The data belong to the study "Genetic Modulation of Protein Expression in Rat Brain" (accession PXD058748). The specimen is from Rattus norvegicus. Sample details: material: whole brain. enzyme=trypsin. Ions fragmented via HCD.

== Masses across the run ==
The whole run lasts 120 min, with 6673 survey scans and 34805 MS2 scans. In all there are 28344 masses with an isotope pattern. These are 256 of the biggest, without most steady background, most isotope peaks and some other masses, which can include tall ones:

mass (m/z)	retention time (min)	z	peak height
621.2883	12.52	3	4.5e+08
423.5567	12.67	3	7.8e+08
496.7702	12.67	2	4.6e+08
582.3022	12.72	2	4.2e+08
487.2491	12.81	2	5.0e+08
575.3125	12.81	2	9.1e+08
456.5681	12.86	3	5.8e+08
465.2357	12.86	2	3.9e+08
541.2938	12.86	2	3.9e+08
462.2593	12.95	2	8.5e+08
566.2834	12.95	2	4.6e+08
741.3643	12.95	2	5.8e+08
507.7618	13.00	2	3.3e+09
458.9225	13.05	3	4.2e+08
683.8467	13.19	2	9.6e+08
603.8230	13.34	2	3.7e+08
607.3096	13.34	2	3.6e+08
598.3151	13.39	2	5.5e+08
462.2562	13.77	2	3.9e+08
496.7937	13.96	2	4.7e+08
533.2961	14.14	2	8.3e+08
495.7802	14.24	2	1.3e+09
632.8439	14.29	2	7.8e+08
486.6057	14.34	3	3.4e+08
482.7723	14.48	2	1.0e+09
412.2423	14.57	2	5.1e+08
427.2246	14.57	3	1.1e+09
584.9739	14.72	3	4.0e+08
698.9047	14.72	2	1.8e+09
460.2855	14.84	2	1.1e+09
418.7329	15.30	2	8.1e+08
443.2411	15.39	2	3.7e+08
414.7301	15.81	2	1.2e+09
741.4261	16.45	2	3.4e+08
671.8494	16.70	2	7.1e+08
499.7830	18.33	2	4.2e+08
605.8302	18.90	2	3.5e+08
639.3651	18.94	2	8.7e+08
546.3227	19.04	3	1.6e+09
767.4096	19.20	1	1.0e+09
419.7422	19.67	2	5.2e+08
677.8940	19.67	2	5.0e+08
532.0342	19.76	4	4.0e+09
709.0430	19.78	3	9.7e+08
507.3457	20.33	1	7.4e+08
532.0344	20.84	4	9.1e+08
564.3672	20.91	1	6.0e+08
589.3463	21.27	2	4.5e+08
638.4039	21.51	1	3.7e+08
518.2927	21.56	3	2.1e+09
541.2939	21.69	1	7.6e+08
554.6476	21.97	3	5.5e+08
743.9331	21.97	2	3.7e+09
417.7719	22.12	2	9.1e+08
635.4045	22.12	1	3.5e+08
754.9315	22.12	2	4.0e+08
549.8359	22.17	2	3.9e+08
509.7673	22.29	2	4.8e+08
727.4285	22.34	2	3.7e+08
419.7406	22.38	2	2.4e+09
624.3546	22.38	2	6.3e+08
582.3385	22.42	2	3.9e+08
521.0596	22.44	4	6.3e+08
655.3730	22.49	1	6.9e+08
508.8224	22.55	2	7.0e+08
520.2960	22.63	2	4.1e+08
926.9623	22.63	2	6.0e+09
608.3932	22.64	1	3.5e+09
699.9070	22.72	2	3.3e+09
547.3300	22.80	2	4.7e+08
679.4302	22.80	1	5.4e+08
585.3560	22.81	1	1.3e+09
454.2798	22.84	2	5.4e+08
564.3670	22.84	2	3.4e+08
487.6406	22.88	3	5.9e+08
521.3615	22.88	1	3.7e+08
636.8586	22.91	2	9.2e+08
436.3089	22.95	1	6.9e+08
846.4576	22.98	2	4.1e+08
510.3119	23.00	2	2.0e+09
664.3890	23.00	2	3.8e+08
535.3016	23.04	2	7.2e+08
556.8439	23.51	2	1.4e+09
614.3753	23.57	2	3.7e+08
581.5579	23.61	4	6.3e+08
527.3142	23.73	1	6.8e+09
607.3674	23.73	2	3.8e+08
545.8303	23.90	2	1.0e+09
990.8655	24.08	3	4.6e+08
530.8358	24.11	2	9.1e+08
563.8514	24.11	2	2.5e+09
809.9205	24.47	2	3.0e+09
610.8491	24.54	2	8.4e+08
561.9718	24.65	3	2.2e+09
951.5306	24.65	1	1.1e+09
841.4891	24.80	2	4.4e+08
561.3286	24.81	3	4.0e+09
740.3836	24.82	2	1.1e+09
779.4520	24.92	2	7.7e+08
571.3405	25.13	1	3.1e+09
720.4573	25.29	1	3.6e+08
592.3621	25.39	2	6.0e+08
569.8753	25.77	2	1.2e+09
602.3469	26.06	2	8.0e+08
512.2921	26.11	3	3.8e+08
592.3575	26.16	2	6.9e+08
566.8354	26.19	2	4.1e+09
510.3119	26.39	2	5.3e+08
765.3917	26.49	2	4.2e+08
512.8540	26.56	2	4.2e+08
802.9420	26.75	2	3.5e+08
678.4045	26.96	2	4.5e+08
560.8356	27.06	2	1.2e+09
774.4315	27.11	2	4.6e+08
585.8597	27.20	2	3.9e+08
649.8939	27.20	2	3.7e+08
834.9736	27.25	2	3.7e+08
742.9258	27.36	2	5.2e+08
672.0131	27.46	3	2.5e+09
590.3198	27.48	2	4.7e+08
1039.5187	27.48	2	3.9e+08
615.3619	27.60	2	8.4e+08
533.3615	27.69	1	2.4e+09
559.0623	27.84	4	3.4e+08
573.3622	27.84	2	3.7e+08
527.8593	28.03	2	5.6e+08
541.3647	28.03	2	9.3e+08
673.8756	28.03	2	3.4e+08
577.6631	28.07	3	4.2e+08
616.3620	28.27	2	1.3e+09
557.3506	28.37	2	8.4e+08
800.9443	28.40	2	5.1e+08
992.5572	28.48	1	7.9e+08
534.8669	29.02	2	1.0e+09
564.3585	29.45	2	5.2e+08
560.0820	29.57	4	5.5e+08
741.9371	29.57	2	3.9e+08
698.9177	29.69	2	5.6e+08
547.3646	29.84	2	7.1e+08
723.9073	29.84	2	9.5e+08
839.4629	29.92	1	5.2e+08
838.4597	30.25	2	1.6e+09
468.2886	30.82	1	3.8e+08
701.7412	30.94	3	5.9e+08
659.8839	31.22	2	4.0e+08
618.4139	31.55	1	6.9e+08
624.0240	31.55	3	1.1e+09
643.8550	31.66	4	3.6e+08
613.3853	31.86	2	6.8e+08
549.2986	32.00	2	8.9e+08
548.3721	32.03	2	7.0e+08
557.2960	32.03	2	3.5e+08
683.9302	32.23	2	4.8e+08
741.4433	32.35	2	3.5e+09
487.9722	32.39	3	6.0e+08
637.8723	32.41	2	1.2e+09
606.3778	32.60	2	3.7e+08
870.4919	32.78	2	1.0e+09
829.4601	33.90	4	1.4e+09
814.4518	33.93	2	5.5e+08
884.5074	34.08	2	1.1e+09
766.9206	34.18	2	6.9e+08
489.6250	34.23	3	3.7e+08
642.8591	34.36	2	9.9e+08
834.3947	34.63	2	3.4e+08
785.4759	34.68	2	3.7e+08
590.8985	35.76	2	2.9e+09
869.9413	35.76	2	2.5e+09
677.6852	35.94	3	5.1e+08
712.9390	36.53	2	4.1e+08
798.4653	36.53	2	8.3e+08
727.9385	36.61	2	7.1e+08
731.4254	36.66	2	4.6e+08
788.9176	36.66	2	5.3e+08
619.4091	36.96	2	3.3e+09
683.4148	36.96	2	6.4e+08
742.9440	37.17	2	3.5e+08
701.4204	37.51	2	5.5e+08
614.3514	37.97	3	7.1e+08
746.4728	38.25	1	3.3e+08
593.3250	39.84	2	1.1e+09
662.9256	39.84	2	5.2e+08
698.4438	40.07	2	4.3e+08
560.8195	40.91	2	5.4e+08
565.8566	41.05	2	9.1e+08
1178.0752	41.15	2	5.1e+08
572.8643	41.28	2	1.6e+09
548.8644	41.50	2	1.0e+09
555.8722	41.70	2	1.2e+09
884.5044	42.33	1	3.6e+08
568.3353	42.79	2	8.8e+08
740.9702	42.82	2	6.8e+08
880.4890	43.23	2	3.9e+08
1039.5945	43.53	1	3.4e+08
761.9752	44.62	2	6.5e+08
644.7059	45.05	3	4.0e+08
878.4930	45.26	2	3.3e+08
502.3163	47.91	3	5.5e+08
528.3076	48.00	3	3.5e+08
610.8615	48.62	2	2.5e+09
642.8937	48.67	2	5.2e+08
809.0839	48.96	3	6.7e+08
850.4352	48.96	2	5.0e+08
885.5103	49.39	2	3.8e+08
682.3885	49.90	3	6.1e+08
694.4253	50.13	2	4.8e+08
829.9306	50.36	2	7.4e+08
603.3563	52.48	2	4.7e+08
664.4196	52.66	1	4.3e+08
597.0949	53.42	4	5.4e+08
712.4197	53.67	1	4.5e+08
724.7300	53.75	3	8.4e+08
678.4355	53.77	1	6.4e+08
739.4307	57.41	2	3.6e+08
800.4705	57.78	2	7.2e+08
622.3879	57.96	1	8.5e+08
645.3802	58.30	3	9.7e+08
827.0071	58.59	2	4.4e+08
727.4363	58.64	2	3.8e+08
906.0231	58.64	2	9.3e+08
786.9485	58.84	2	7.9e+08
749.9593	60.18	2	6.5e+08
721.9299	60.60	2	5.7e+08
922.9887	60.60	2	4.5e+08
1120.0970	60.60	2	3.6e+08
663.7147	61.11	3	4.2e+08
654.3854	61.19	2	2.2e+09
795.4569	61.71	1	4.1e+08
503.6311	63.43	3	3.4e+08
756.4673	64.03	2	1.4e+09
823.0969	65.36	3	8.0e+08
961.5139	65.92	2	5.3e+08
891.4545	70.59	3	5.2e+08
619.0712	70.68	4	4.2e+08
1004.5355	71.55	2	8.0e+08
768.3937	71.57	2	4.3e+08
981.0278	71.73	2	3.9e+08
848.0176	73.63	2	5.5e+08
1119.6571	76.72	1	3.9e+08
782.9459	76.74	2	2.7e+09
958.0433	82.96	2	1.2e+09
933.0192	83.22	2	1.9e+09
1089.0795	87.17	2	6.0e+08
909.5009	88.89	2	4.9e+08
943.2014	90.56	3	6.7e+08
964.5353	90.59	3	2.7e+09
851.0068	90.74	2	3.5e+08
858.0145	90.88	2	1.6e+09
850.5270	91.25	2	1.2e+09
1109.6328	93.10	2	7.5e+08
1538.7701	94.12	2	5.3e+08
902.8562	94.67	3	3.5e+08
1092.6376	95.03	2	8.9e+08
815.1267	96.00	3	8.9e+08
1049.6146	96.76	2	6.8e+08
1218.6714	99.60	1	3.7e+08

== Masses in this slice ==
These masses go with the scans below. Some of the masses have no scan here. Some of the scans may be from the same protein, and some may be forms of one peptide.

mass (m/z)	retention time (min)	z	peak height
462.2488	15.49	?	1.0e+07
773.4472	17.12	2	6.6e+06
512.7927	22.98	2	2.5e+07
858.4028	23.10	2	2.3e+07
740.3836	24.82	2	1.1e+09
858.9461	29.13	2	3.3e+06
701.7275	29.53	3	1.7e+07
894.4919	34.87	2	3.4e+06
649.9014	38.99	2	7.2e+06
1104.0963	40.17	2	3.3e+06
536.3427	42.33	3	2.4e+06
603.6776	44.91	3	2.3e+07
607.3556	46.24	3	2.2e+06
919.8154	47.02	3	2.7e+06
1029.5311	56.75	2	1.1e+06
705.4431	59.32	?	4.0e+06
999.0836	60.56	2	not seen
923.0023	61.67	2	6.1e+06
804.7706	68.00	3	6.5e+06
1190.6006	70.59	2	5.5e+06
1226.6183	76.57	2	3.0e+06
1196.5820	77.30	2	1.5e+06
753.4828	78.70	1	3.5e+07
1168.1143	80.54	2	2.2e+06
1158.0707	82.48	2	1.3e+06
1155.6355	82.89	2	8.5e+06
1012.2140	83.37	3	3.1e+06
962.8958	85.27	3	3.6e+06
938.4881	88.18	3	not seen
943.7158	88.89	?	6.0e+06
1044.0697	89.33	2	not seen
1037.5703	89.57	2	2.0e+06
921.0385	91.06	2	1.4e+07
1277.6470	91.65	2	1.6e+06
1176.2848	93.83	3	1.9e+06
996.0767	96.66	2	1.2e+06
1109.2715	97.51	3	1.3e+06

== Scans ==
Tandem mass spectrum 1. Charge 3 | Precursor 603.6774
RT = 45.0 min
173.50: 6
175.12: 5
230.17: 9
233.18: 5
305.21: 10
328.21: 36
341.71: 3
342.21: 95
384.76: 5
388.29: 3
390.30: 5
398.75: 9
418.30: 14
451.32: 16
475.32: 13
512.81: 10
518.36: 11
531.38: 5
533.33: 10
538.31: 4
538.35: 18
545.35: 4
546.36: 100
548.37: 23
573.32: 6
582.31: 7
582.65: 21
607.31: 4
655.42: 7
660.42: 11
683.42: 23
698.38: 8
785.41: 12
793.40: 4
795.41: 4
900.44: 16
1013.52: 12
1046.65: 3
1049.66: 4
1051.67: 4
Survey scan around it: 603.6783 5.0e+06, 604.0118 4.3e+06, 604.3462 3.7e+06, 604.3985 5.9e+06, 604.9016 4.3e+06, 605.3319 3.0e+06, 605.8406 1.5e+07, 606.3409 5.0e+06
Candidate: [TMTpro]-LGAHILDSC[Carbamidomethyl]SK[TMTpro], 99%
From: Metabotropic glutamate receptor 2 (Grm2, P31421)
Marked peaks:
ion	m/z
whole tag	305.21
b4 2+	342.21
a1	390.30
b5 2+	398.75
b1	418.30
y1	451.32
b2	475.32
b7 2+	512.81
a3	518.36
y2	538.35
b3	546.36
a4	655.42
b4	683.42
y3	698.38
y4	785.41
y5	900.44
y6	1013.52

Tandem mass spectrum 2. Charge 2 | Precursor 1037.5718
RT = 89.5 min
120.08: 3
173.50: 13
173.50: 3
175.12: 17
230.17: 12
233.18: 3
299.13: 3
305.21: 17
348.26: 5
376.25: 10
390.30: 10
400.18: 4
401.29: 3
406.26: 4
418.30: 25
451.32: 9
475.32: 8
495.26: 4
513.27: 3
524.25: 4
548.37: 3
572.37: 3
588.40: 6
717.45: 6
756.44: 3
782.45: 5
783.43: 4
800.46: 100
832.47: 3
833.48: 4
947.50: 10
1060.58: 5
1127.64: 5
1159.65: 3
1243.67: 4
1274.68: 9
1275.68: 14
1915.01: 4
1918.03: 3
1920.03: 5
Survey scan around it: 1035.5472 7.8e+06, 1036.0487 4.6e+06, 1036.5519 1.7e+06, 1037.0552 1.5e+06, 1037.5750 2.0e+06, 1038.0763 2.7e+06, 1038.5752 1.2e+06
Candidate: [TMTpro]-LGLEDDIVDPSNTLLR, 99%
From: FYVE, RhoGEF and PH domain containing 2 (Fgd2, A0ABK0LIQ6)
Marked peaks:
ion	m/z
y1	175.12
internal-PSN	299.13
whole tag	305.21
a1	390.30
internal-PSNT	400.18
y3	401.29
b1	418.30
b2	475.32
internal-PSNTL	513.27
b3	588.40
b4	717.45
y7-H2O	782.45
y7-NH3	783.43
y7	800.46
b5	832.47
b6	947.50
b7	1060.58
y10	1127.64
b8	1159.65
b9	1274.68

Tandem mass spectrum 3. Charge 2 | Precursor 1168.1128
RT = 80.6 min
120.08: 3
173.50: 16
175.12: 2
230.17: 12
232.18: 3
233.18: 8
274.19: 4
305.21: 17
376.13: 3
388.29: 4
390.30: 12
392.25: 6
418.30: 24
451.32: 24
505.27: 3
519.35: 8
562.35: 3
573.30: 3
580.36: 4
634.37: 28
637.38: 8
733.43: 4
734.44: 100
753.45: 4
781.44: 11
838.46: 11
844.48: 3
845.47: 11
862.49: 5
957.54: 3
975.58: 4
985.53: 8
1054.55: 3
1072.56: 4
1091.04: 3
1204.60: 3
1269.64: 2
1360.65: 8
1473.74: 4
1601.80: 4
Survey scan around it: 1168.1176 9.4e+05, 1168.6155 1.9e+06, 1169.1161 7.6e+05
Candidate: [TMTpro]-LTDFGFSC[Carbamidomethyl]QLQPGEK[TMTpro], 99%
From: Phosphorylase b kinase gamma catalytic chain, skeletal muscle/heart isoform (Phkg1, P13286)
Marked peaks:
ion	m/z
Imm-F	120.08
whole tag	305.21
internal-SC[Carbamidomethyl]Q	376.13
a1	390.30
b1	418.30
y1	451.32
b2	519.35
y2-H2O	562.35
y2	580.36
b3	634.37
y3	637.38
y4	734.44
a4	753.45
b4	781.44
b5	838.46
y5-H2O	844.48
y5-NH3	845.47
y5	862.49
a6	957.54
y6	975.58
b6	985.53
b7-H2O	1054.55
b7	1072.56
b9	1360.65
b10	1473.74
b11	1601.80

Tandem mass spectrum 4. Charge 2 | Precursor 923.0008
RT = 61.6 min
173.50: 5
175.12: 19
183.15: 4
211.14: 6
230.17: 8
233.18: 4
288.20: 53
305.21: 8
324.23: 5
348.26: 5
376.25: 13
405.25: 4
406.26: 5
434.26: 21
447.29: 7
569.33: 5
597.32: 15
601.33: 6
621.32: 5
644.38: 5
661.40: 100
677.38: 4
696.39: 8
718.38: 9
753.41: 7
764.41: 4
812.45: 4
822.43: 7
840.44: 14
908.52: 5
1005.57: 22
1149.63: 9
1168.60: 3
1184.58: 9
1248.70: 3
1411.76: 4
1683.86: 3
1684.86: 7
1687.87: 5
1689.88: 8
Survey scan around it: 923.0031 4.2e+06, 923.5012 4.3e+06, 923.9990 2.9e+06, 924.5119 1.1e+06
Candidate: [TMTpro]-EYVGSPPPLPTDIR, 90%
From: Vacuolar fusion protein MON1 homolog (Mon1a, B1WC06)
Marked peaks:
ion	m/z
y1	175.12
internal-PL-CO	183.15
internal-PL	211.14
y2	288.20
whole tag	305.21
internal-PPPL	405.25
a1	406.26
b1	434.26
a2	569.33
b2	597.32
y5	601.33
internal-PPLPTD	621.32
b3	696.39
b4	753.41
a5	812.45
b5-H2O	822.43
b5	840.44
y8	908.52
y9	1005.57
y11	1149.63
y12	1248.70
y13	1411.76

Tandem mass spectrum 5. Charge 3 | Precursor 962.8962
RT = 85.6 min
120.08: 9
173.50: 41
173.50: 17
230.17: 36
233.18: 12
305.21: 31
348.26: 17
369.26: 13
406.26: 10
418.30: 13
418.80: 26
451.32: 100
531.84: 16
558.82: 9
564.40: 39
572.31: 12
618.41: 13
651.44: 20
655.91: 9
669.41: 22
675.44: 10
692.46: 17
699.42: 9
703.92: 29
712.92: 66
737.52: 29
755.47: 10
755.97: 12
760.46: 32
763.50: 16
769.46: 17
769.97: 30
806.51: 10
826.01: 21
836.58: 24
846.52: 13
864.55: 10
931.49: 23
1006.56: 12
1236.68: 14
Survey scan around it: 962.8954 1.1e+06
Candidate: [TMTpro]-K[TMTpro]VPEFQSLIGEDATAQLK[TMTpro], 99%
From: Mannose-6-phosphate isomerase (Mpi, Q68FX1)
Marked peaks:
ion	m/z
Imm-F	120.08
whole tag	305.21
b1 2+	369.26
b2 2+	418.80
y1	451.32
b4 2+	531.84
y2	564.40
b6 2+	669.41
y3-NH3	675.44
y3	692.46
b7-H2O 2+	703.92
b7 2+	712.92
b1	737.52
b8-H2O 2+	760.46
y4	763.50
b8 2+	769.46
b8 2+ iso1	769.97
b9 2+	826.01
b2	836.58
y5	864.55
y9	1236.68

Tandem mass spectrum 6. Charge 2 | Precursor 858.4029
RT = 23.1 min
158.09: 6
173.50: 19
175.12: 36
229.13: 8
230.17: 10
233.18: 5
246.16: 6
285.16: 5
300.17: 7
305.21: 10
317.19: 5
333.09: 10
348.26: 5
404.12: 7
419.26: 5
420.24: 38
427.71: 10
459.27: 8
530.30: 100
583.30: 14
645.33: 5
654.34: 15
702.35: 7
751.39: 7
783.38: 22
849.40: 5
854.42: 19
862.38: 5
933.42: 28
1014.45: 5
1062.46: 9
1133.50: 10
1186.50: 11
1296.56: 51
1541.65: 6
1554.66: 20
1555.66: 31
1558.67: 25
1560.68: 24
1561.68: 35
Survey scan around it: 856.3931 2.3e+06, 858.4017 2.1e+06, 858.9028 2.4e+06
Candidate: [TMTpro]-DYAEAC[Carbamidomethyl]GDAAAAAR, 99%
From: Uncharacterized protein RGD1309188_predicted (Timm29, A6JNT6)
Marked peaks:
ion	m/z
y1-NH3	158.09
y1	175.12
y2-NH3	229.13
y2	246.16
internal-AAAA	285.16
y3-NH3	300.17
whole tag	305.21
y3	317.19
internal-C[Carbamidomethyl]GD	333.09
internal-AC[Carbamidomethyl]GD	404.12
b1	420.24
y5	459.27
y6	530.30
b2	583.30
y7	645.33
b3	654.34
y8	702.35
b4	783.38
precursor-H2O 2+	849.40
b5	854.42
y9	862.38
y10	933.42
b6	1014.45
y11	1062.46
y12	1133.50
b8	1186.50
y13	1296.56

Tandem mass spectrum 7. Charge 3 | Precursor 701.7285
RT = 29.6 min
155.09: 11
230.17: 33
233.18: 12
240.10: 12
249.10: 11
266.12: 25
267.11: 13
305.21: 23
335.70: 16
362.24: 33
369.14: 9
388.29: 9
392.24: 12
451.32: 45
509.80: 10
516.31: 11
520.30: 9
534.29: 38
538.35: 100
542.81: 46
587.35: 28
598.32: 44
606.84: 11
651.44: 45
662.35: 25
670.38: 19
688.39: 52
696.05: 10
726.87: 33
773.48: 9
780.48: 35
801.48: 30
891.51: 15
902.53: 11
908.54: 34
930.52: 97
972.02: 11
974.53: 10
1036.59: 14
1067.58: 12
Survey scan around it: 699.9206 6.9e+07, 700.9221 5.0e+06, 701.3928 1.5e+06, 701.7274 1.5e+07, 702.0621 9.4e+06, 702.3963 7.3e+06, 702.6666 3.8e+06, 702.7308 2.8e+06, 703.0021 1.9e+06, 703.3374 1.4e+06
Candidate: [TMTpro]-GPGATLEHQQEISK[TMTpro], 99%
From: Serine/threonine-protein kinase MRCK beta (Cdc42bpb, Q7TT49)
Marked peaks:
ion	m/z
internal-EH-H2O	249.10
internal-HQ	266.12
internal-EH	267.11
whole tag	305.21
b1	362.24
y1	451.32
y6-H2O 2+	509.80
b3	516.31
b8 2+	534.29
y2	538.35
b4	587.35
b9 2+	598.32
y3	651.44
b10 2+	662.35
b5-H2O	670.38
b5	688.39
precursor-NH3 3+	696.05
b11 2+	726.87
a6	773.48
y4	780.48
b6	801.48
y5-NH3	891.51
a7	902.53
y5	908.54
b7	930.52
y6	1036.59
b8	1067.58

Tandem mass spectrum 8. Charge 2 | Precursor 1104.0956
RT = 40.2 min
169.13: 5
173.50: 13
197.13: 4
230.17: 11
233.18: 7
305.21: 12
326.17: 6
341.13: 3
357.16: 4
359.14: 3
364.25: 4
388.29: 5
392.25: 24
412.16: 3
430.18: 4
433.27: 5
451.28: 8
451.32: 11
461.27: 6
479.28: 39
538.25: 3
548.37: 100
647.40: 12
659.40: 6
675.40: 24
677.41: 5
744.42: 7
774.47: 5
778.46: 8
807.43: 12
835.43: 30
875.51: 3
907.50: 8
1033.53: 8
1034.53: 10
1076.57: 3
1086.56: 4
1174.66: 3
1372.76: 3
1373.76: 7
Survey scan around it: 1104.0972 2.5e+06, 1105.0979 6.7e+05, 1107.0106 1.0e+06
Candidate: [TMTpro]-SSPVC[Carbamidomethyl]PTAPVETEPK[TMTpro], 99%
From: Autophagy related 2B (Atg2b, F1MAF8)
Marked peaks:
ion	m/z
internal-PV-CO	169.13
internal-PV	197.13
whole tag	305.21
internal-PVE	326.17
internal-C[Carbamidomethyl]PT-H2O	341.13
internal-PVC[Carbamidomethyl]	357.16
internal-C[Carbamidomethyl]PT	359.14
a1	364.25
b1	392.25
internal-C[Carbamidomethyl]PTA	430.18
a2	451.28
y1	451.32
b2-H2O	461.27
b2	479.28
y2	548.37
a4	647.40
y3-H2O	659.40
b4	675.40
y3	677.41
y4	778.46
y12-H2O 2+	807.43
b5	835.43
y5	907.50
b7	1033.53
b7 iso1	1034.53
b8-H2O	1086.56
y8	1174.66
y10	1372.76

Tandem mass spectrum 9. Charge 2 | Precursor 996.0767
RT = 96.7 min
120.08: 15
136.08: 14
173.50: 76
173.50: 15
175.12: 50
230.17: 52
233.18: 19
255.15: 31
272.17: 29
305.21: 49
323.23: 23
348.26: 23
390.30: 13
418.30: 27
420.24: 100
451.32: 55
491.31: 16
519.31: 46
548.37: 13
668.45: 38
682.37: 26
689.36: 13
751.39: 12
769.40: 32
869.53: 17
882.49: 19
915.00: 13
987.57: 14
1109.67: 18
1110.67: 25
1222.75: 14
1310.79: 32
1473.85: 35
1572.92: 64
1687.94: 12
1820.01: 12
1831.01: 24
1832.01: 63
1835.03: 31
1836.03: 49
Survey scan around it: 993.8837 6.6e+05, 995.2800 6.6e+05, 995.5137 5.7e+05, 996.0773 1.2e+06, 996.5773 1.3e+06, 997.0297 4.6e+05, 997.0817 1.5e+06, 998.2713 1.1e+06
Candidate: [TMTpro]-DVYSILQAEGILLPR, 99%
From: Inositol hexakisphosphate and diphosphoinositol-pentakisphosphate kinase (Ppip5k2, A0ABK0LQY2)
Marked peaks:
ion	m/z
Imm-Y	136.08
y1	175.12
y2-NH3	255.15
y2	272.17
whole tag	305.21
b1	420.24
a2	491.31
b2	519.31
y6	668.45
b3	682.37
b4-H2O	751.39
b4	769.40
b5	882.49
y10	1109.67
y11	1222.75

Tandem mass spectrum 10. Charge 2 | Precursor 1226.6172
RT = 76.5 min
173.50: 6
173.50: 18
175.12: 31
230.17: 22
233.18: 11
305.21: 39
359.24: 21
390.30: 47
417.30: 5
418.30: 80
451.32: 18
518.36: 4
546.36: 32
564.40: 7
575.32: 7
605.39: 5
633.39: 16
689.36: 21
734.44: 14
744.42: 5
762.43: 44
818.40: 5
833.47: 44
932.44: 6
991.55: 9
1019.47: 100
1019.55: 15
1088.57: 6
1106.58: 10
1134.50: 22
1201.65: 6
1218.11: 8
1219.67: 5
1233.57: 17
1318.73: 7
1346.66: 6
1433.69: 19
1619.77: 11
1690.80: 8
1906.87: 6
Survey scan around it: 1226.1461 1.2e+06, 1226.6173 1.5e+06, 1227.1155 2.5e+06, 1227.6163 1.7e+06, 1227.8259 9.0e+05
Candidate: [TMTpro]-IQSEAWSLVDSNENSEAIR, 99%
From: Aftiphilin (Aftph, A0A8I5ZX25)
Marked peaks:
ion	m/z
y1	175.12
whole tag	305.21
y3	359.24
a1	390.30
b1	418.30
a2	518.36
b2	546.36
y5	575.32
a3	605.39
b3	633.39
y6	689.36
a4	734.44
b4-H2O	744.42
b4	762.43
y7	818.40
b5	833.47
y8	932.44
a6	991.55
y9	1019.47
b6	1019.55
b7-H2O	1088.57
b7	1106.58
y10	1134.50
b8-H2O	1201.65
precursor-NH3 2+	1218.11
b8	1219.67
y11	1233.57
b9	1318.73
y12	1346.66
y13	1433.69
y14	1619.77
y15	1690.80
y17	1906.87

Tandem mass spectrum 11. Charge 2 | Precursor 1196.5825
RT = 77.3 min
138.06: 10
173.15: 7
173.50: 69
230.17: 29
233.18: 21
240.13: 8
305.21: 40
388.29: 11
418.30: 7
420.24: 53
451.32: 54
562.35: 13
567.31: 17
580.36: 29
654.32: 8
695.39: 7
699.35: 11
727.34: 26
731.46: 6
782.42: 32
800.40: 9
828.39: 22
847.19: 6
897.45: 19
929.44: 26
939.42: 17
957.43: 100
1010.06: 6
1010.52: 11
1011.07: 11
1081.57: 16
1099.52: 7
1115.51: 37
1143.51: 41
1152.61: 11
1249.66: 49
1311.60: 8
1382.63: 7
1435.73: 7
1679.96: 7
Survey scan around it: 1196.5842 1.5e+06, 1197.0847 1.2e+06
Candidate: [TMTpro]-DFC[Carbamidomethyl]TEWPAALDSDEK[TMTpro], 99%
From: Mitochondrial ribosomal protein S35 (Mrps35, A0ABK0LF84)
Marked peaks:
ion	m/z
internal-PAA	240.13
whole tag	305.21
b1	420.24
y1	451.32
y2-H2O	562.35
b2	567.31
y2	580.36
y3	695.39
a3	699.35
b3	727.34
y4	782.42
a4	800.40
b4	828.39
y5	897.45
a5	929.44
b5-H2O	939.42
b5	957.43
y6	1010.52
y7	1081.57
a6	1115.51
b6	1143.51
y8	1152.61
y9	1249.66
b8	1311.60
b9	1382.63
y10	1435.73

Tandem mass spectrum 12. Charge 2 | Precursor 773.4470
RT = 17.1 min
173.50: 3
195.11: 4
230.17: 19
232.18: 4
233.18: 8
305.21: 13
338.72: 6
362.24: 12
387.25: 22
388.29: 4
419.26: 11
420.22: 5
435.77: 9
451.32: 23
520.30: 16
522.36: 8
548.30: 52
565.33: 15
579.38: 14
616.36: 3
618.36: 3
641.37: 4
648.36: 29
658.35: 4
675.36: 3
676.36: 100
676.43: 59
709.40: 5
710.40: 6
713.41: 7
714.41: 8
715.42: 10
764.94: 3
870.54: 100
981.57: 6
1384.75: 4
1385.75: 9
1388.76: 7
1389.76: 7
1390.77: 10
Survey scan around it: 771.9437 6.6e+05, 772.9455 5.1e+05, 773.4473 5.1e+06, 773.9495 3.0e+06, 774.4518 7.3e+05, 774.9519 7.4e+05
Candidate: [TMTpro]-GGEQPPPGAK[TMTpro], 99%
From: Trafficking protein particle complex subunit 14 (Trappc14, A0A0G2KAX2)
Marked peaks:
ion	m/z
internal-PP	195.11
whole tag	305.21
b1	362.24
y5 2+	387.25
b2	419.26
internal-QPPP	420.22
y6 2+	435.77
y1	451.32
a3	520.30
y2	522.36
b3	548.30
y3	579.38
a4	648.36
b4-H2O	658.35
b4	676.36
y4	676.43
precursor-NH3 2+	764.94
y6	870.54
y7-NH3	981.57

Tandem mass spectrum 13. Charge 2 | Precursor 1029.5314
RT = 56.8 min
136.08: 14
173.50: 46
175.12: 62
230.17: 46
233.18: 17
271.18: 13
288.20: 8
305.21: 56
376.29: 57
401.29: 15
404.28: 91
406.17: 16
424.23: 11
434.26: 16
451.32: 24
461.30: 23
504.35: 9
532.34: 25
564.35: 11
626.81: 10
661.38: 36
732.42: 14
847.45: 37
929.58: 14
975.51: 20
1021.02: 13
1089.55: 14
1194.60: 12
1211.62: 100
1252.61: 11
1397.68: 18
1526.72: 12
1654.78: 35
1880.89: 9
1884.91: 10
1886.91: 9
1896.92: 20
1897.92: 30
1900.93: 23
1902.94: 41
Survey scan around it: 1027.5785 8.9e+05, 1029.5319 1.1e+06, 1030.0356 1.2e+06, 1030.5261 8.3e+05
Candidate: [TMTpro]-VGAEADQNYQNYILR, 99%
From: Formin homology 2 domain containing 3 (Fhod3, F1LRX2)
Marked peaks:
ion	m/z
Imm-Y	136.08
y1	175.12
y2-NH3	271.18
y2	288.20
whole tag	305.21
a1	376.29
y3	401.29
b1	404.28
internal-QNY	406.17
b2	461.30
a3	504.35
b3	532.34
y4	564.35
b4	661.38
b5	732.42
b6	847.45
b7	975.51
precursor-NH3 2+	1021.02
b8	1089.55
y9-NH3	1194.60
y9	1211.62
b9	1252.61
y11	1397.68
y12	1526.72
y14	1654.78

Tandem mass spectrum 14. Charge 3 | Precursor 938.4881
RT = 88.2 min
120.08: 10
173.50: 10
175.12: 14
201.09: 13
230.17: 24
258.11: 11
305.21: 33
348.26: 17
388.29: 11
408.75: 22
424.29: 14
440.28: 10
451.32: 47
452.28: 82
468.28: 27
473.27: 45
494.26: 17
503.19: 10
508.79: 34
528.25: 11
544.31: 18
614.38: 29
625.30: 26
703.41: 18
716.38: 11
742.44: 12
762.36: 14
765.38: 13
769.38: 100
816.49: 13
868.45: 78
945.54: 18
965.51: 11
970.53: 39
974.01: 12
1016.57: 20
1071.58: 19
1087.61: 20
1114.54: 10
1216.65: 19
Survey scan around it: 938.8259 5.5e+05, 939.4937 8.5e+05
Candidate: [TMTpro]-YWDVPPPGFEHITPMQYK[TMTpro], 99%
From: Splicing factor U2AF subunit (U2af2, F2Z3T9)
Marked peaks:
ion	m/z
Imm-F	120.08
whole tag	305.21
a1	440.28
y1	451.32
b1	468.28
internal-PPGFE	528.25
y2	614.38
internal-PPPGFE	625.30
y3	742.44
b3	769.38
b4	868.45
b5	965.51
y5	970.53
y6	1071.58

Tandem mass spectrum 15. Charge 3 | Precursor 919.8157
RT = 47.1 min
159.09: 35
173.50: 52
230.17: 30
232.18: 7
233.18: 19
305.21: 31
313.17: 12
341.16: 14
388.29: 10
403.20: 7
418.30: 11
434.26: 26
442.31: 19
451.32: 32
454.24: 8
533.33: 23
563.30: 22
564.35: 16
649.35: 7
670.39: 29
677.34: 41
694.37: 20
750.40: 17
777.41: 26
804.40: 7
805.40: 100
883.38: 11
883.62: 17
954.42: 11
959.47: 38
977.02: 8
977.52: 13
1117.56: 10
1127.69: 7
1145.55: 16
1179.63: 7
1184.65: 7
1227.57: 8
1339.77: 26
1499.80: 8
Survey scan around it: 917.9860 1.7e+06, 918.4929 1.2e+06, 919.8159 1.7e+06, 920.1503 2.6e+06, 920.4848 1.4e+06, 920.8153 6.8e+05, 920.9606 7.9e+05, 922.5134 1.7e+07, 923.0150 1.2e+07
Candidate: [TMTpro]-EENQPGWLC[Carbamidomethyl]PDEDK[TMTpro]K[TMTpro], 99%
From: Rho guanine nucleotide exchange factor 10-like protein (Arhgef10l, M0RBM9)
Marked peaks:
ion	m/z
Imm-W	159.09
whole tag	305.21
internal-PGW	341.16
b1	434.26
y2 2+	442.31
y1	451.32
internal-PGWL	454.24
b2	563.30
y4 2+	564.35
a3	649.35
y6 2+	670.39
b3	677.34
y12 3+	694.37
y7 2+	750.40
a4	777.41
b4	805.40
y2	883.62
b6	959.47
y11 2+	977.02
y11 2+ iso1	977.52
a7	1117.56
y4	1127.69
b7	1145.55
y6	1339.77
y7	1499.80

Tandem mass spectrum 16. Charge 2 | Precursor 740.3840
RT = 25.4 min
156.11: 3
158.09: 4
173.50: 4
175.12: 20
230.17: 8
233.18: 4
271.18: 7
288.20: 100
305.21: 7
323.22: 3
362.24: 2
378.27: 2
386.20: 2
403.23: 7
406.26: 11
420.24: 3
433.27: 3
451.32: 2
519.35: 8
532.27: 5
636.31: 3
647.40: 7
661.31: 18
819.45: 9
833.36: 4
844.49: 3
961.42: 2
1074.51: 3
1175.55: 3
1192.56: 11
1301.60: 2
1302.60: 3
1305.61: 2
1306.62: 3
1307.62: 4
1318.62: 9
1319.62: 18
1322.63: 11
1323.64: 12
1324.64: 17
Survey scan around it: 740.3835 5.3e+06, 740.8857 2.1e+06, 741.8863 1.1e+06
Candidate: [TMTpro]-TIQGDEEDLR, 99%
From: Alpha-soluble NSF attachment protein (Napa, P54921)
Marked peaks:
ion	m/z
y1-NH3	158.09
y1	175.12
y2-NH3	271.18
y2	288.20
whole tag	305.21
a1	378.27
y3-NH3	386.20
y3	403.23
b1	406.26
b2	519.35
y4	532.27
b3	647.40
y5	661.31
b5	819.45
y7	833.36
y8	961.42
y9	1074.51
b8-NH3	1175.55
b8	1192.56

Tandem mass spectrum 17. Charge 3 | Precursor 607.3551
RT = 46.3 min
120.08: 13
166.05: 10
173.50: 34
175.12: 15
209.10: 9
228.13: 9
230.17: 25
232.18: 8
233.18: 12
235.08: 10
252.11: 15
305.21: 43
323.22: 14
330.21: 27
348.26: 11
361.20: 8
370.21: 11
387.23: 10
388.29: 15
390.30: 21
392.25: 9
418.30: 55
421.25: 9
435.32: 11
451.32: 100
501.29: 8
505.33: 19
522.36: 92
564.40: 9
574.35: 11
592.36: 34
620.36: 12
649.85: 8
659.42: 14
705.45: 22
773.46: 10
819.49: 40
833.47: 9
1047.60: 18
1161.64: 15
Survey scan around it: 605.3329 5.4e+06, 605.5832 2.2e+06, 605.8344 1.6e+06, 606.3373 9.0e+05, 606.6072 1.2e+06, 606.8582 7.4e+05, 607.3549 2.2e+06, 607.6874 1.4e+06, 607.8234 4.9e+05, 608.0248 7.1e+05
Candidate: [TMTpro]-LSSLNLDNHAK[TMTpro], 99%
From: Mitochondrial ribosomal protein S35 (Mrps35, A0ABK0LF84)
Marked peaks:
ion	m/z
internal-HA	209.10
internal-LN	228.13
internal-NH	252.11
whole tag	305.21
y3 2+	330.21
y4 2+	387.23
a1	390.30
b1	418.30
y1	451.32
y6 2+	501.29
b2	505.33
y2	522.36
b3-H2O	574.35
b3	592.36
b9 2+	649.85
y3	659.42
b4	705.45
y4	773.46
b5	819.49
b7	1047.60
b8	1161.64

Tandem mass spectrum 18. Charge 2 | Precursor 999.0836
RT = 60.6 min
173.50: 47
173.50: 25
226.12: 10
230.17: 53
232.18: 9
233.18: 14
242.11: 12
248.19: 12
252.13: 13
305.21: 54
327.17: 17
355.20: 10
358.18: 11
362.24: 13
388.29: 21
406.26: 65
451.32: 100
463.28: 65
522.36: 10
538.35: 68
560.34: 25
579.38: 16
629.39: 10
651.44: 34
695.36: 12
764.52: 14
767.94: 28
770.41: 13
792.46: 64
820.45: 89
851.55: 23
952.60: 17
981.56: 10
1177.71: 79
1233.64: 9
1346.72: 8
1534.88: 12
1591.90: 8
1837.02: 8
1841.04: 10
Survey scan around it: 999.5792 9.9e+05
Candidate: [TMTpro]-TGPPYPQTSLLSK[TMTpro], 99%
From: Arf-GAP with Rho-GAP domain, ANK repeat and PH domain-containing protein 1 (Arap1, A0A8I6AQA1)
Marked peaks:
ion	m/z
internal-PQ	226.12
internal-GPP	252.13
whole tag	305.21
internal-PQT	327.17
internal-PPY	358.18
b1	406.26
y1	451.32
b2	463.28
y2	538.35
b3	560.34
y3	651.44
y4	764.52
y11 2+	767.94
a5	792.46
b5	820.45
y5	851.55
y6	952.60
y8	1177.71
b9	1233.64
b10	1346.72
y11	1534.88
y12	1591.90

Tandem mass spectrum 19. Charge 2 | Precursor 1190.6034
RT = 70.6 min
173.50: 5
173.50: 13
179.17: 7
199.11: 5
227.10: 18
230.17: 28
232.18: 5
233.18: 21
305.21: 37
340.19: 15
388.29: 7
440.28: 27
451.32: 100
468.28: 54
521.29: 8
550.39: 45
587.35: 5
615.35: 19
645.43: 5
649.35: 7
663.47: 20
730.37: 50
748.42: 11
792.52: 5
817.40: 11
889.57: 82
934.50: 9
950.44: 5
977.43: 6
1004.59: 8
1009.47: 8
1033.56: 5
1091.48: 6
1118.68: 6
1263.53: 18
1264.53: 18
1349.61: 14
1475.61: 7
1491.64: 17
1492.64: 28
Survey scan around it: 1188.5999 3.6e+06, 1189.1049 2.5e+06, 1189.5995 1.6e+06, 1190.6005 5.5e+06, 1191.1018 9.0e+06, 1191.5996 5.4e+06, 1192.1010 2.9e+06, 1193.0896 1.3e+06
Candidate: [TMTpro]-YFDSC[Carbamidomethyl]NGDLDPEIVK[TMTpro], 99%
From: Cyclin-dependent kinase 5 (Cdk5, Q03114)
Marked peaks:
ion	m/z
internal-PE-CO	199.11
internal-PE	227.10
whole tag	305.21
internal-PEI	340.19
a1	440.28
y1	451.32
b1	468.28
y2	550.39
a2	587.35
b2	615.35
y3	663.47
b3	730.37
y4	792.52
b4	817.40
y5	889.57
b5	977.43
y6	1004.59
b6	1091.48
b8	1263.53
b8 iso1	1264.53
b10	1491.64
b10 iso1	1492.64

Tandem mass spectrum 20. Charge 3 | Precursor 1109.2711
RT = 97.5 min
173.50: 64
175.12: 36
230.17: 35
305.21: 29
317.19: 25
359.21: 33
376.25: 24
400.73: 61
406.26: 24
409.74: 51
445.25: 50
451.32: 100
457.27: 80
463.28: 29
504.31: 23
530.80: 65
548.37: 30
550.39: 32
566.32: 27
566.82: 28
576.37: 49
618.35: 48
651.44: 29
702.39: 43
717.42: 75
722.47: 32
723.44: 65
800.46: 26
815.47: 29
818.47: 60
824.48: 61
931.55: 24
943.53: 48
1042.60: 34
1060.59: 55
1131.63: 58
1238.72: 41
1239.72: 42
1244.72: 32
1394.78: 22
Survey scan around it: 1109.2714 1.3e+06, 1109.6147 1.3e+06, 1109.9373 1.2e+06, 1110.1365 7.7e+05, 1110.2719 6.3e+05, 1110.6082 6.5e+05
Candidate: [TMTpro]-AQNVTLEAILQNATSDNPVVQLSAVQAAR, 99%
From: Importin subunit alpha (Kpna3, Q56R18)
Marked peaks:
ion	m/z
y1	175.12
whole tag	305.21
y3	317.19
b1	376.25
y4	445.25
b2	504.31
b3	618.35
y7	702.39
b4	717.42
b5-H2O	800.46
y8	815.47
b5	818.47
b6	931.55
y9	943.53
y10	1042.60
b7	1060.59
b8	1131.63
y12	1238.72
y12 iso1	1239.72
b9	1244.72
Likely co-fragmented peptide: [TMTpro]-TGLFTPDLAFEATVK[TMTpro]/2 at m/z 1109.63, with y1 451.32, b2 463.28, y2 550.39, b3 576.37, y3 651.44, y4 722.47, b4 723.44, b5 824.48, y10 1394.78

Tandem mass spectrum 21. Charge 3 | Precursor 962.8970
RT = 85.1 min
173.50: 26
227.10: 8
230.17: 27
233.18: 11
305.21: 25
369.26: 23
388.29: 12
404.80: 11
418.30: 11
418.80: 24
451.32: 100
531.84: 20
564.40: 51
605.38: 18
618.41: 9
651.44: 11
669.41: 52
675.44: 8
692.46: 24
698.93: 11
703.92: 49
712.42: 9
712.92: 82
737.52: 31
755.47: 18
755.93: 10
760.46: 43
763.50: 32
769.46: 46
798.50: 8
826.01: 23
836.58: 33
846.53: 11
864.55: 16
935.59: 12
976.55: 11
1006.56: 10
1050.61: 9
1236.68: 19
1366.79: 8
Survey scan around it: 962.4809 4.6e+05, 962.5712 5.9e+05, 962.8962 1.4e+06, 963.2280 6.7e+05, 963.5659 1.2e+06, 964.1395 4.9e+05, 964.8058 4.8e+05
The same precursor as scan 5 and at about the same time. Shared peaks include scan 5's b8 2+, b9 2+, y1, y2, y3, y4, y5 and y9.
Candidate: [TMTpro]-K[TMTpro]VPEFQSLIGEDATAQLK[TMTpro], 99%
From: Mannose-6-phosphate isomerase (Mpi, Q68FX1)
Marked peaks:
ion	m/z
internal-PE	227.10
whole tag	305.21
b1 2+	369.26
b2 2+	418.80
y1	451.32
b4 2+	531.84
y2	564.40
b5 2+	605.38
b6 2+	669.41
y3-NH3	675.44
y3	692.46
b7-H2O 2+	703.92
b7 2+	712.92
b1	737.52
b8-H2O 2+	760.46
y4	763.50
b8 2+	769.46
b9 2+	826.01
b2	836.58
y5	864.55
y6	935.59
b12 2+	976.55
y7	1050.61
y9	1236.68

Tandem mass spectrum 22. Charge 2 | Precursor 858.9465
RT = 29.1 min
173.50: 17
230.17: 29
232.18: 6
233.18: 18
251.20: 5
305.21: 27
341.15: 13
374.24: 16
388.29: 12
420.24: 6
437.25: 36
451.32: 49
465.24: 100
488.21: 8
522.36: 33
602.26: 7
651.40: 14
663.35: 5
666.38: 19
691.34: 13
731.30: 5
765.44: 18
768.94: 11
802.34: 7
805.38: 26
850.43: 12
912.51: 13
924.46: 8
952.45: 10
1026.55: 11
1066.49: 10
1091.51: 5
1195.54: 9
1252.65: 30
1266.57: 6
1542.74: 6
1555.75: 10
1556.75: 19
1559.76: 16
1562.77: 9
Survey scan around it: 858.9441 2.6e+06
Candidate: [TMTpro]-C[Carbamidomethyl]PENFNEAK[TMTpro], 99%
From: Metabotropic glutamate receptor 2 (Grm2, P31421) (or a close relative)
Marked peaks:
ion	m/z
whole tag	305.21
internal-PEN	341.15
a1	437.25
y1	451.32
b1	465.24
internal-PENF	488.21
y2	522.36
internal-PENFN	602.26
y3	651.40
a3	663.35
b3	691.34
internal-PENFNE	731.30
y4	765.44
b4	805.38
precursor-NH3 2+	850.43
y5	912.51
a5	924.46
b5	952.45
y6	1026.55
b6	1066.49
b7	1195.54
y8	1252.65
b8	1266.57

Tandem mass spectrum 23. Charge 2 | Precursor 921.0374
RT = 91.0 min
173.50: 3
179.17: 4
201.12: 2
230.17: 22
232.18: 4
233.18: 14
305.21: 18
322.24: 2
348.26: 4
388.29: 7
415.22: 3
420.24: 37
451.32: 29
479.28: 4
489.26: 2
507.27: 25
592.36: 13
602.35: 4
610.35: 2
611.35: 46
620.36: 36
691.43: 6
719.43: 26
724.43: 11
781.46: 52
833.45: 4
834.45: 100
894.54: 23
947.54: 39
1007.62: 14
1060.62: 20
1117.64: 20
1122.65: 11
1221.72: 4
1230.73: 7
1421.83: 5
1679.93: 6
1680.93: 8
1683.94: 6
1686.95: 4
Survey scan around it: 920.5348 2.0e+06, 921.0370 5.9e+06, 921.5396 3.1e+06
Candidate: [TMTpro]-DSLVDIIGIC[Carbamidomethyl]K[TMTpro], 99%
From: Replication protein A subunit (Rpa1, Q7TP21)
Marked peaks:
ion	m/z
internal-SL	201.12
whole tag	305.21
internal-SLVD	415.22
b1	420.24
y1	451.32
a2	479.28
b2-H2O	489.26
b2	507.27
a3	592.36
b3-H2O	602.35
y2	611.35
b3	620.36
a4	691.43
b4	719.43
y3	724.43
y4	781.46
b5	834.45
y5	894.54
b6	947.54
y6	1007.62
b7	1060.62
b8	1117.64
y7	1122.65
y8	1221.72
b9	1230.73
y10	1421.83

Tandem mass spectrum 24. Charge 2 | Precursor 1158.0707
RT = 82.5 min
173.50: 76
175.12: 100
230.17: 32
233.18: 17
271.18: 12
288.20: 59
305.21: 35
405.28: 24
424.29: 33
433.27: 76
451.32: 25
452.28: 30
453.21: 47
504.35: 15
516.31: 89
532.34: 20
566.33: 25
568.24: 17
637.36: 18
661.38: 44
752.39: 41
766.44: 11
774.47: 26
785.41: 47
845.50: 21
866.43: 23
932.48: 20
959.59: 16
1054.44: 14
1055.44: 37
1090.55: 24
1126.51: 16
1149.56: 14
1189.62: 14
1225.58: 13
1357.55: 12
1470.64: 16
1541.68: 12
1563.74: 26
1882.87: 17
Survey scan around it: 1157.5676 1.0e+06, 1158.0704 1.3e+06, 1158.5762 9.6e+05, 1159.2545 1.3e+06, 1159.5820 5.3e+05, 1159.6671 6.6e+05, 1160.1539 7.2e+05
Candidate: [TMTpro]-FNADNMEVSAFPGDVEIR, 99%
From: Xylulose kinase (Xylb, Q3MIF4)
Marked peaks:
ion	m/z
y1	175.12
y2-NH3	271.18
y2	288.20
whole tag	305.21
a1	424.29
b1	452.28
y4	516.31
b2	566.33
b3	637.36
b4	752.39
y7	785.41
b5	866.43
y8	932.48
y10	1090.55
b7	1126.51
precursor-NH3 2+	1149.56
y11	1189.62
b8	1225.58
y14	1563.74

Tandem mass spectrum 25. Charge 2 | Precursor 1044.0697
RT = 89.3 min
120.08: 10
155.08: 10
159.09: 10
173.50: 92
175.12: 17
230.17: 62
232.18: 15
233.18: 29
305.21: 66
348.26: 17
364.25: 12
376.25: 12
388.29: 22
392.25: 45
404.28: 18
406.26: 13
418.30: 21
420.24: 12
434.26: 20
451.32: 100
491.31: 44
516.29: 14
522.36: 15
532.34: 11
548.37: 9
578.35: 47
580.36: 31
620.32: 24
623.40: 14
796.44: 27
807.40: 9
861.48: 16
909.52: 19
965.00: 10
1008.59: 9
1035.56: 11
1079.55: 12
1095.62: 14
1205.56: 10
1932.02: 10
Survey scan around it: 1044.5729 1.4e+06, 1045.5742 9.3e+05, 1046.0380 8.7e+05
Candidate: [TMTpro]-SVSPWMSVLSEEK[TMTpro], 99%
From: Neuronal vesicle trafficking-associated protein 1 (Nsg1, P02683)
Marked peaks:
ion	m/z
Imm-W	159.09
whole tag	305.21
a1	364.25
b1	392.25
y1	451.32
b2	491.31
b3	578.35
y2	580.36
y4	796.44
b5	861.48
y5	909.52
y6	1008.59
precursor-NH3 2+	1035.56
b7	1079.55
y7	1095.62

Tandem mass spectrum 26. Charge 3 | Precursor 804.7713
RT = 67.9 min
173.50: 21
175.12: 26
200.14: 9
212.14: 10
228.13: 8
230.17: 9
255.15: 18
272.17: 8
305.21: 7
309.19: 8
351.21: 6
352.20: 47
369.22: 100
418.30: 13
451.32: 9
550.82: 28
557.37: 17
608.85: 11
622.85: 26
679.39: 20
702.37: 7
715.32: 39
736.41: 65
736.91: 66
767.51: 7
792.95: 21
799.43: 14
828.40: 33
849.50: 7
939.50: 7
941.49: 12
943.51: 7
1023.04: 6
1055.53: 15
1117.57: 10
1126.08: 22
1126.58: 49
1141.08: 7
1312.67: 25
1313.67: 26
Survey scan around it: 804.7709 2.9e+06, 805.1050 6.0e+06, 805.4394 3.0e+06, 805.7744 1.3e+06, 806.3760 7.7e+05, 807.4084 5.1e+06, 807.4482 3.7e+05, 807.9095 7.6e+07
Candidate: [TMTpro]-IRPLNSDGSLNLLGC[Carbamidomethyl]EPPR, 99%
From: Serine/threonine-protein kinase MRCK beta (Cdc42bpb, Q7TT49)
Marked peaks:
ion	m/z
y1	175.12
internal-LN-CO	200.14
internal-LN	228.13
y2-NH3	255.15
y2	272.17
whole tag	305.21
y3-H2O	351.21
y3-NH3	352.20
y3	369.22
b1	418.30
b7 2+	550.82
b2-NH3	557.37
b9 2+	622.85
b10 2+	679.39
y6	715.32
b11 2+	736.41
b11 2+ iso1	736.91
b4-NH3	767.51
b12 2+	792.95
y7	828.40
b13 2+	849.50
y8	941.49
y9	1055.53
y12	1312.67
y12 iso1	1313.67

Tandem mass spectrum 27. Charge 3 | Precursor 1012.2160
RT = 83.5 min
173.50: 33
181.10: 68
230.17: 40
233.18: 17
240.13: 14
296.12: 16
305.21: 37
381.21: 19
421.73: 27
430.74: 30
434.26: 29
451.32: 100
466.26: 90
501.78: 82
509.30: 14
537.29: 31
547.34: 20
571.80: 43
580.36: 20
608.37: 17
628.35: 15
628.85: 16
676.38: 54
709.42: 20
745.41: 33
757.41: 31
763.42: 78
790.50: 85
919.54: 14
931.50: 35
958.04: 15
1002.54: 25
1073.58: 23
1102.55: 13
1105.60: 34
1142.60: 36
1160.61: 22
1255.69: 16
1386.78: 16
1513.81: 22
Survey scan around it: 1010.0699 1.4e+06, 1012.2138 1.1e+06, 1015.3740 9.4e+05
Candidate: [TMTpro]-ELESPAAASLLAPM[Oxidation]DLGEEPLEK[TMTpro], 90%
From: Ectonucleotide pyrophosphatase/phosphodiesterase family member 1 (Enpp1, Q924C3)
Marked peaks:
ion	m/z
internal-PAA	240.13
whole tag	305.21
b1	434.26
y1	451.32
b2	547.34
y2	580.36
b3	676.38
b4-H2O	745.41
b4	763.42
y4	790.50
y5	919.54
b6	931.50
b7	1002.54
b8	1073.58
y7	1105.60
b9-H2O	1142.60
b9	1160.61
b10-H2O	1255.69
b11	1386.78
y11-CH4SO	1513.81

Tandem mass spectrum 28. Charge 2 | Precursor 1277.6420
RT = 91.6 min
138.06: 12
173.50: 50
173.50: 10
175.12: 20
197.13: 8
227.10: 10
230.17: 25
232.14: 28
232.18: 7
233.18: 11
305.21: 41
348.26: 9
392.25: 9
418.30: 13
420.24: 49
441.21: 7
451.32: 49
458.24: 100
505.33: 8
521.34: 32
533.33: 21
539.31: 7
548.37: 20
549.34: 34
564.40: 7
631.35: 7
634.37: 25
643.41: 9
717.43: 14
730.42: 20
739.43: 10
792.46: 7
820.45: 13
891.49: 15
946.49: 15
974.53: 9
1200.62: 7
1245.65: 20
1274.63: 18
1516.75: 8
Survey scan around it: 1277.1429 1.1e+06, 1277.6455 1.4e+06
Candidate: [TMTpro]-DITWAM[Oxidation]LEAGAETDVVNSVGR, 99%
From: Ankyrin repeat and MYND domain containing 2 (Ankmy2, A0ABK0LW01)
Marked peaks:
ion	m/z
y1	175.12
y2	232.14
whole tag	305.21
a1	392.25
b1	420.24
a2	505.33
b2	533.33
y6	631.35
b3	634.37
y7	730.42
a4	792.46
b4	820.45
b5	891.49
y9	946.49
b6-CH4SO	974.53
precursor-CH4SO 2+	1245.65
y13	1274.63
y15	1516.75

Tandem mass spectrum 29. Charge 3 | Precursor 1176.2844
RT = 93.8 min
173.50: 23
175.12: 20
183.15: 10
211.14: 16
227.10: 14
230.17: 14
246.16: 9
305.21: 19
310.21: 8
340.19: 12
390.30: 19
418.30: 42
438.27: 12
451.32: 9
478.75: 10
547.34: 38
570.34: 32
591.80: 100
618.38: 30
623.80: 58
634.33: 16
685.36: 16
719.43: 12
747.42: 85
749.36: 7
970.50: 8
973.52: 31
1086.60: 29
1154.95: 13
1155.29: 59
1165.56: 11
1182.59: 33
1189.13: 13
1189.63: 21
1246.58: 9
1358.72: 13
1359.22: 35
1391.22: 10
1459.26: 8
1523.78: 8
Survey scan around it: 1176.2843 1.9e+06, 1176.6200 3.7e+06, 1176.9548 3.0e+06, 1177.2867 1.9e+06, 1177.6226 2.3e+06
Candidate: [TMTpro]-LEAEPELPLVQPVFVTVDPERDDVAAM[Oxidation]AR, 90%
From: Thymidine phosphorylase (Sco2, A0A8I5ZWG1)
Marked peaks:
ion	m/z
y1	175.12
internal-LP-CO	183.15
internal-LP	211.14
internal-EP	227.10
y2	246.16
whole tag	305.21
internal-PLV	310.21
internal-PEL	340.19
a1	390.30
b1	418.30
internal-PLVQ	438.27
b2	547.34
y6-CH4SO	570.34
y11-CH4SO 2+	591.80
b3	618.38
y11 2+	623.80
y6	634.33
y7-CH4SO	685.36
a4	719.43
b4	747.42
y7	749.36
y26 3+	970.50
b6	973.52
b7	1086.60
precursor-CH4SO 3+	1154.95
y11-CH4SO	1182.59
y11	1246.58

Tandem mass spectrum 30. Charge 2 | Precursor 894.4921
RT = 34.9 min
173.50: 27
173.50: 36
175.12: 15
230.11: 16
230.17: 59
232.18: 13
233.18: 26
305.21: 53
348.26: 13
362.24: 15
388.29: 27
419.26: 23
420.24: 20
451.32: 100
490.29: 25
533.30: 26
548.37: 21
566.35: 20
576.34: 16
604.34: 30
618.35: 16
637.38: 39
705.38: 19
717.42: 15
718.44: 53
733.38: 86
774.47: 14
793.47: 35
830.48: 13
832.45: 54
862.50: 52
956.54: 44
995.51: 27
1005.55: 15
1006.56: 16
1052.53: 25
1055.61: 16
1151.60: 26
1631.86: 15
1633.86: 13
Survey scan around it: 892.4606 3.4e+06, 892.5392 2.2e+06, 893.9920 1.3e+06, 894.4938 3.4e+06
Candidate: [TMTpro]-NNAEVYGVADK[TMTpro], 99%
From: Trimethylguanosine synthase (Tgs1, P85107)
Marked peaks:
ion	m/z
whole tag	305.21
b1	419.26
y1	451.32
b2	533.30
y2	566.35
a3	576.34
b3	604.34
y3	637.38
a4	705.38
y4-H2O	718.44
b4	733.38
y5	793.47
b5	832.45
y6	956.54
b6	995.51
b7	1052.53
y7	1055.61
b8	1151.60

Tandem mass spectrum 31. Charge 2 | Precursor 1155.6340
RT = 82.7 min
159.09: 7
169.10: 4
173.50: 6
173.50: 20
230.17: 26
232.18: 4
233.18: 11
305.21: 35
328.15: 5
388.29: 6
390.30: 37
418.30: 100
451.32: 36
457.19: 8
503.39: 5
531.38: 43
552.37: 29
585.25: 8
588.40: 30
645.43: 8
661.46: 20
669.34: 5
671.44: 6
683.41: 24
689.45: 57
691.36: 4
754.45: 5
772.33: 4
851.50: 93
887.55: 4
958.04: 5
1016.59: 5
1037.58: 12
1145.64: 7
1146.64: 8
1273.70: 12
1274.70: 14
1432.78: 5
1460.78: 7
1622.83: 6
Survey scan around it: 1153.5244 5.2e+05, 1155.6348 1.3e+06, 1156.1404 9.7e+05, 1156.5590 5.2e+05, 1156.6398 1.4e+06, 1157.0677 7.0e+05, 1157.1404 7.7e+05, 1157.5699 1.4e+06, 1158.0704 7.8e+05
Candidate: [TMTpro]-LLGTPTEEQWPAMTK[TMTpro], 99%
From: Cyclin-dependent kinase 5 (Cdk5, Q03114)
Marked peaks:
ion	m/z
Imm-W	159.09
internal-PA	169.10
whole tag	305.21
internal-PTE	328.15
a1	390.30
b1	418.30
y1	451.32
internal-PTEE	457.19
a2	503.39
b2	531.38
y2	552.37
internal-PTEEQ	585.25
b3	588.40
a4	661.46
b4-H2O	671.44
y3	683.41
b4	689.45
y4	754.45
y5	851.50
b6	887.55
b7	1016.59
y6	1037.58
b8	1145.64
precursor-H2O 2+	1146.64
b9	1273.70
b9 iso1	1274.70

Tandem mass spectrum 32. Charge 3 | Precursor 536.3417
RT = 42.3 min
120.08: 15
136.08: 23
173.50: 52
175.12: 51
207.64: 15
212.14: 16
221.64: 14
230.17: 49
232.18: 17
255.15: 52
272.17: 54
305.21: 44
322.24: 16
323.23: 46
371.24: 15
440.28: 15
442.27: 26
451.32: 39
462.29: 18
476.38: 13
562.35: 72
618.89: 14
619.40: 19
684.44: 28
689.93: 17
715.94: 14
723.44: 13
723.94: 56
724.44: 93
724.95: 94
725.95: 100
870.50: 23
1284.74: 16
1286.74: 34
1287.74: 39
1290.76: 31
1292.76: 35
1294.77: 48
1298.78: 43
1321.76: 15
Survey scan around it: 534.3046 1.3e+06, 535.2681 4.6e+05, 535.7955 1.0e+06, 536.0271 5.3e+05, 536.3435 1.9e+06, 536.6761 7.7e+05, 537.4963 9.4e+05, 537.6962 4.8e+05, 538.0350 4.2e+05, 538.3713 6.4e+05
Candidate: [TMTpro]-K[TMTpro]GELSIVPR, 99%
From: Lysine--tRNA ligase (Kars1, Q5XIM7)
Marked peaks:
ion	m/z
y1	175.12
y2-NH3	255.15
y2	272.17
whole tag	305.21
y3	371.24
b3 2+	462.29
b5 2+	562.35
b6 2+	618.89
b6 2+ iso1	619.40
y6	684.44
y8	870.50

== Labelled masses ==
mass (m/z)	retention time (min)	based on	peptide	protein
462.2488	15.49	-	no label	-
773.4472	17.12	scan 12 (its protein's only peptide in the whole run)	[TMTpro]-GGEQPPPGAK[TMTpro]	Trappc14 (rests on one peptide)
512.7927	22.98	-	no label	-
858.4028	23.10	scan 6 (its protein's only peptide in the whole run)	[TMTpro]-DYAEAC[Carbamidomethyl]GDAAAAAR	Timm29 (rests on one peptide)
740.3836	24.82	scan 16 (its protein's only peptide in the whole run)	[TMTpro]-TIQGDEEDLR	Napa (rests on one peptide)
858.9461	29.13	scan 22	[TMTpro]-C[Carbamidomethyl]PENFNEAK[TMTpro]	Grm2 (or a close relative)
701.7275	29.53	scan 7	[TMTpro]-GPGATLEHQQEISK[TMTpro]	Cdc42bpb
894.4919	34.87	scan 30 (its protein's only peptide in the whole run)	[TMTpro]-NNAEVYGVADK[TMTpro]	Tgs1 (rests on one peptide)
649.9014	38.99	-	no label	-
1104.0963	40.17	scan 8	[TMTpro]-SSPVC[Carbamidomethyl]PTAPVETEPK[TMTpro]	Atg2b
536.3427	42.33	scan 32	[TMTpro]-K[TMTpro]GELSIVPR	Kars1
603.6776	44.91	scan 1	[TMTpro]-LGAHILDSC[Carbamidomethyl]SK[TMTpro]	Grm2
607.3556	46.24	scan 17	[TMTpro]-LSSLNLDNHAK[TMTpro]	Mrps35
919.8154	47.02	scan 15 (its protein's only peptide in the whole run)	[TMTpro]-EENQPGWLC[Carbamidomethyl]PDEDK[TMTpro]K[TMTpro]	Arhgef10l (rests on one peptide)
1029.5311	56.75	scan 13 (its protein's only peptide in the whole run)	[TMTpro]-VGAEADQNYQNYILR	Fhod3 (rests on one peptide)
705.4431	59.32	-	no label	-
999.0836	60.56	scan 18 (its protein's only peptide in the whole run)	[TMTpro]-TGPPYPQTSLLSK[TMTpro]	Arap1 (rests on one peptide)
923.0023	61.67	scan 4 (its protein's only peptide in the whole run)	[TMTpro]-EYVGSPPPLPTDIR	Mon1a (rests on one peptide)
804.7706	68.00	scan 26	[TMTpro]-IRPLNSDGSLNLLGC[Carbamidomethyl]EPPR	Cdc42bpb
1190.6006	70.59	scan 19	[TMTpro]-YFDSC[Carbamidomethyl]NGDLDPEIVK[TMTpro]	Cdk5
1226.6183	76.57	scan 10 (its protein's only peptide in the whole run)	[TMTpro]-IQSEAWSLVDSNENSEAIR	Aftph (rests on one peptide)
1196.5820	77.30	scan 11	[TMTpro]-DFC[Carbamidomethyl]TEWPAALDSDEK[TMTpro]	Mrps35
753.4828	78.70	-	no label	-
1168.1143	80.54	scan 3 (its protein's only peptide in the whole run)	[TMTpro]-LTDFGFSC[Carbamidomethyl]QLQPGEK[TMTpro]	Phkg1 (rests on one peptide)
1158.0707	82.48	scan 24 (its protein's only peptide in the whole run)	[TMTpro]-FNADNMEVSAFPGDVEIR	Xylb (rests on one peptide)
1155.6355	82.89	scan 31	[TMTpro]-LLGTPTEEQWPAMTK[TMTpro]	Cdk5
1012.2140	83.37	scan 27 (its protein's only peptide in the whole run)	[TMTpro]-ELESPAAASLLAPM[Oxidation]DLGEEPLEK[TMTpro]	Enpp1 (rests on one peptide)
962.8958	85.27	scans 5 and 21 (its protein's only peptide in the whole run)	[TMTpro]-K[TMTpro]VPEFQSLIGEDATAQLK[TMTpro]	Mpi (rests on one peptide)
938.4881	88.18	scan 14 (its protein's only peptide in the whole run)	[TMTpro]-YWDVPPPGFEHITPMQYK[TMTpro]	U2af2 (rests on one peptide)
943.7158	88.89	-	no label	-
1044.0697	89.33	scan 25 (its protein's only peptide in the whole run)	[TMTpro]-SVSPWMSVLSEEK[TMTpro]	Nsg1 (rests on one peptide)
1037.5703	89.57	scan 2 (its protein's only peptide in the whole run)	[TMTpro]-LGLEDDIVDPSNTLLR	Fgd2 (rests on one peptide)
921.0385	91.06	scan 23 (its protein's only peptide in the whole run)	[TMTpro]-DSLVDIIGIC[Carbamidomethyl]K[TMTpro]	Rpa1 (rests on one peptide)
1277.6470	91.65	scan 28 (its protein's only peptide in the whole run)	[TMTpro]-DITWAM[Oxidation]LEAGAETDVVNSVGR	Ankmy2 (rests on one peptide)
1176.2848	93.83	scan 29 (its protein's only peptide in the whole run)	[TMTpro]-LEAEPELPLVQPVFVTVDPERDDVAAM[Oxidation]AR	Sco2 (rests on one peptide)
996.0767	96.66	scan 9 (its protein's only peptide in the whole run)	[TMTpro]-DVYSILQAEGILLPR	Ppip5k2 (rests on one peptide)
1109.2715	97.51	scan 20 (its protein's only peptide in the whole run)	[TMTpro]-AQNVTLEAILQNATSDNPVVQLSAVQAAR	Kpna3 (rests on one peptide)

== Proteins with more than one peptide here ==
- Scans 1 and 22: 2 peptides of Metabotropic glutamate receptor 2 (Grm2, P31421). These scans cover residues 84-94 and 752-760 of its 872 residues. 1 of the peptides could also come from a close relative.
- Scans 7 and 26: 2 peptides of Serine/threonine-protein kinase MRCK beta (Cdc42bpb, Q7TT49). These scans cover residues 672-685 and 1505-1523 of its 1713 residues.
- Scans 11 and 17: 2 peptides of Mitochondrial ribosomal protein S35 (Mrps35, A0ABK0LF84). These scans cover residues 125-139 and 174-184 of its 351 residues.
- Scans 19 and 31: 2 peptides of Cyclin-dependent kinase 5 (Cdk5, Q03114). These scans cover residues 90-104 and 218-232 of its 292 residues.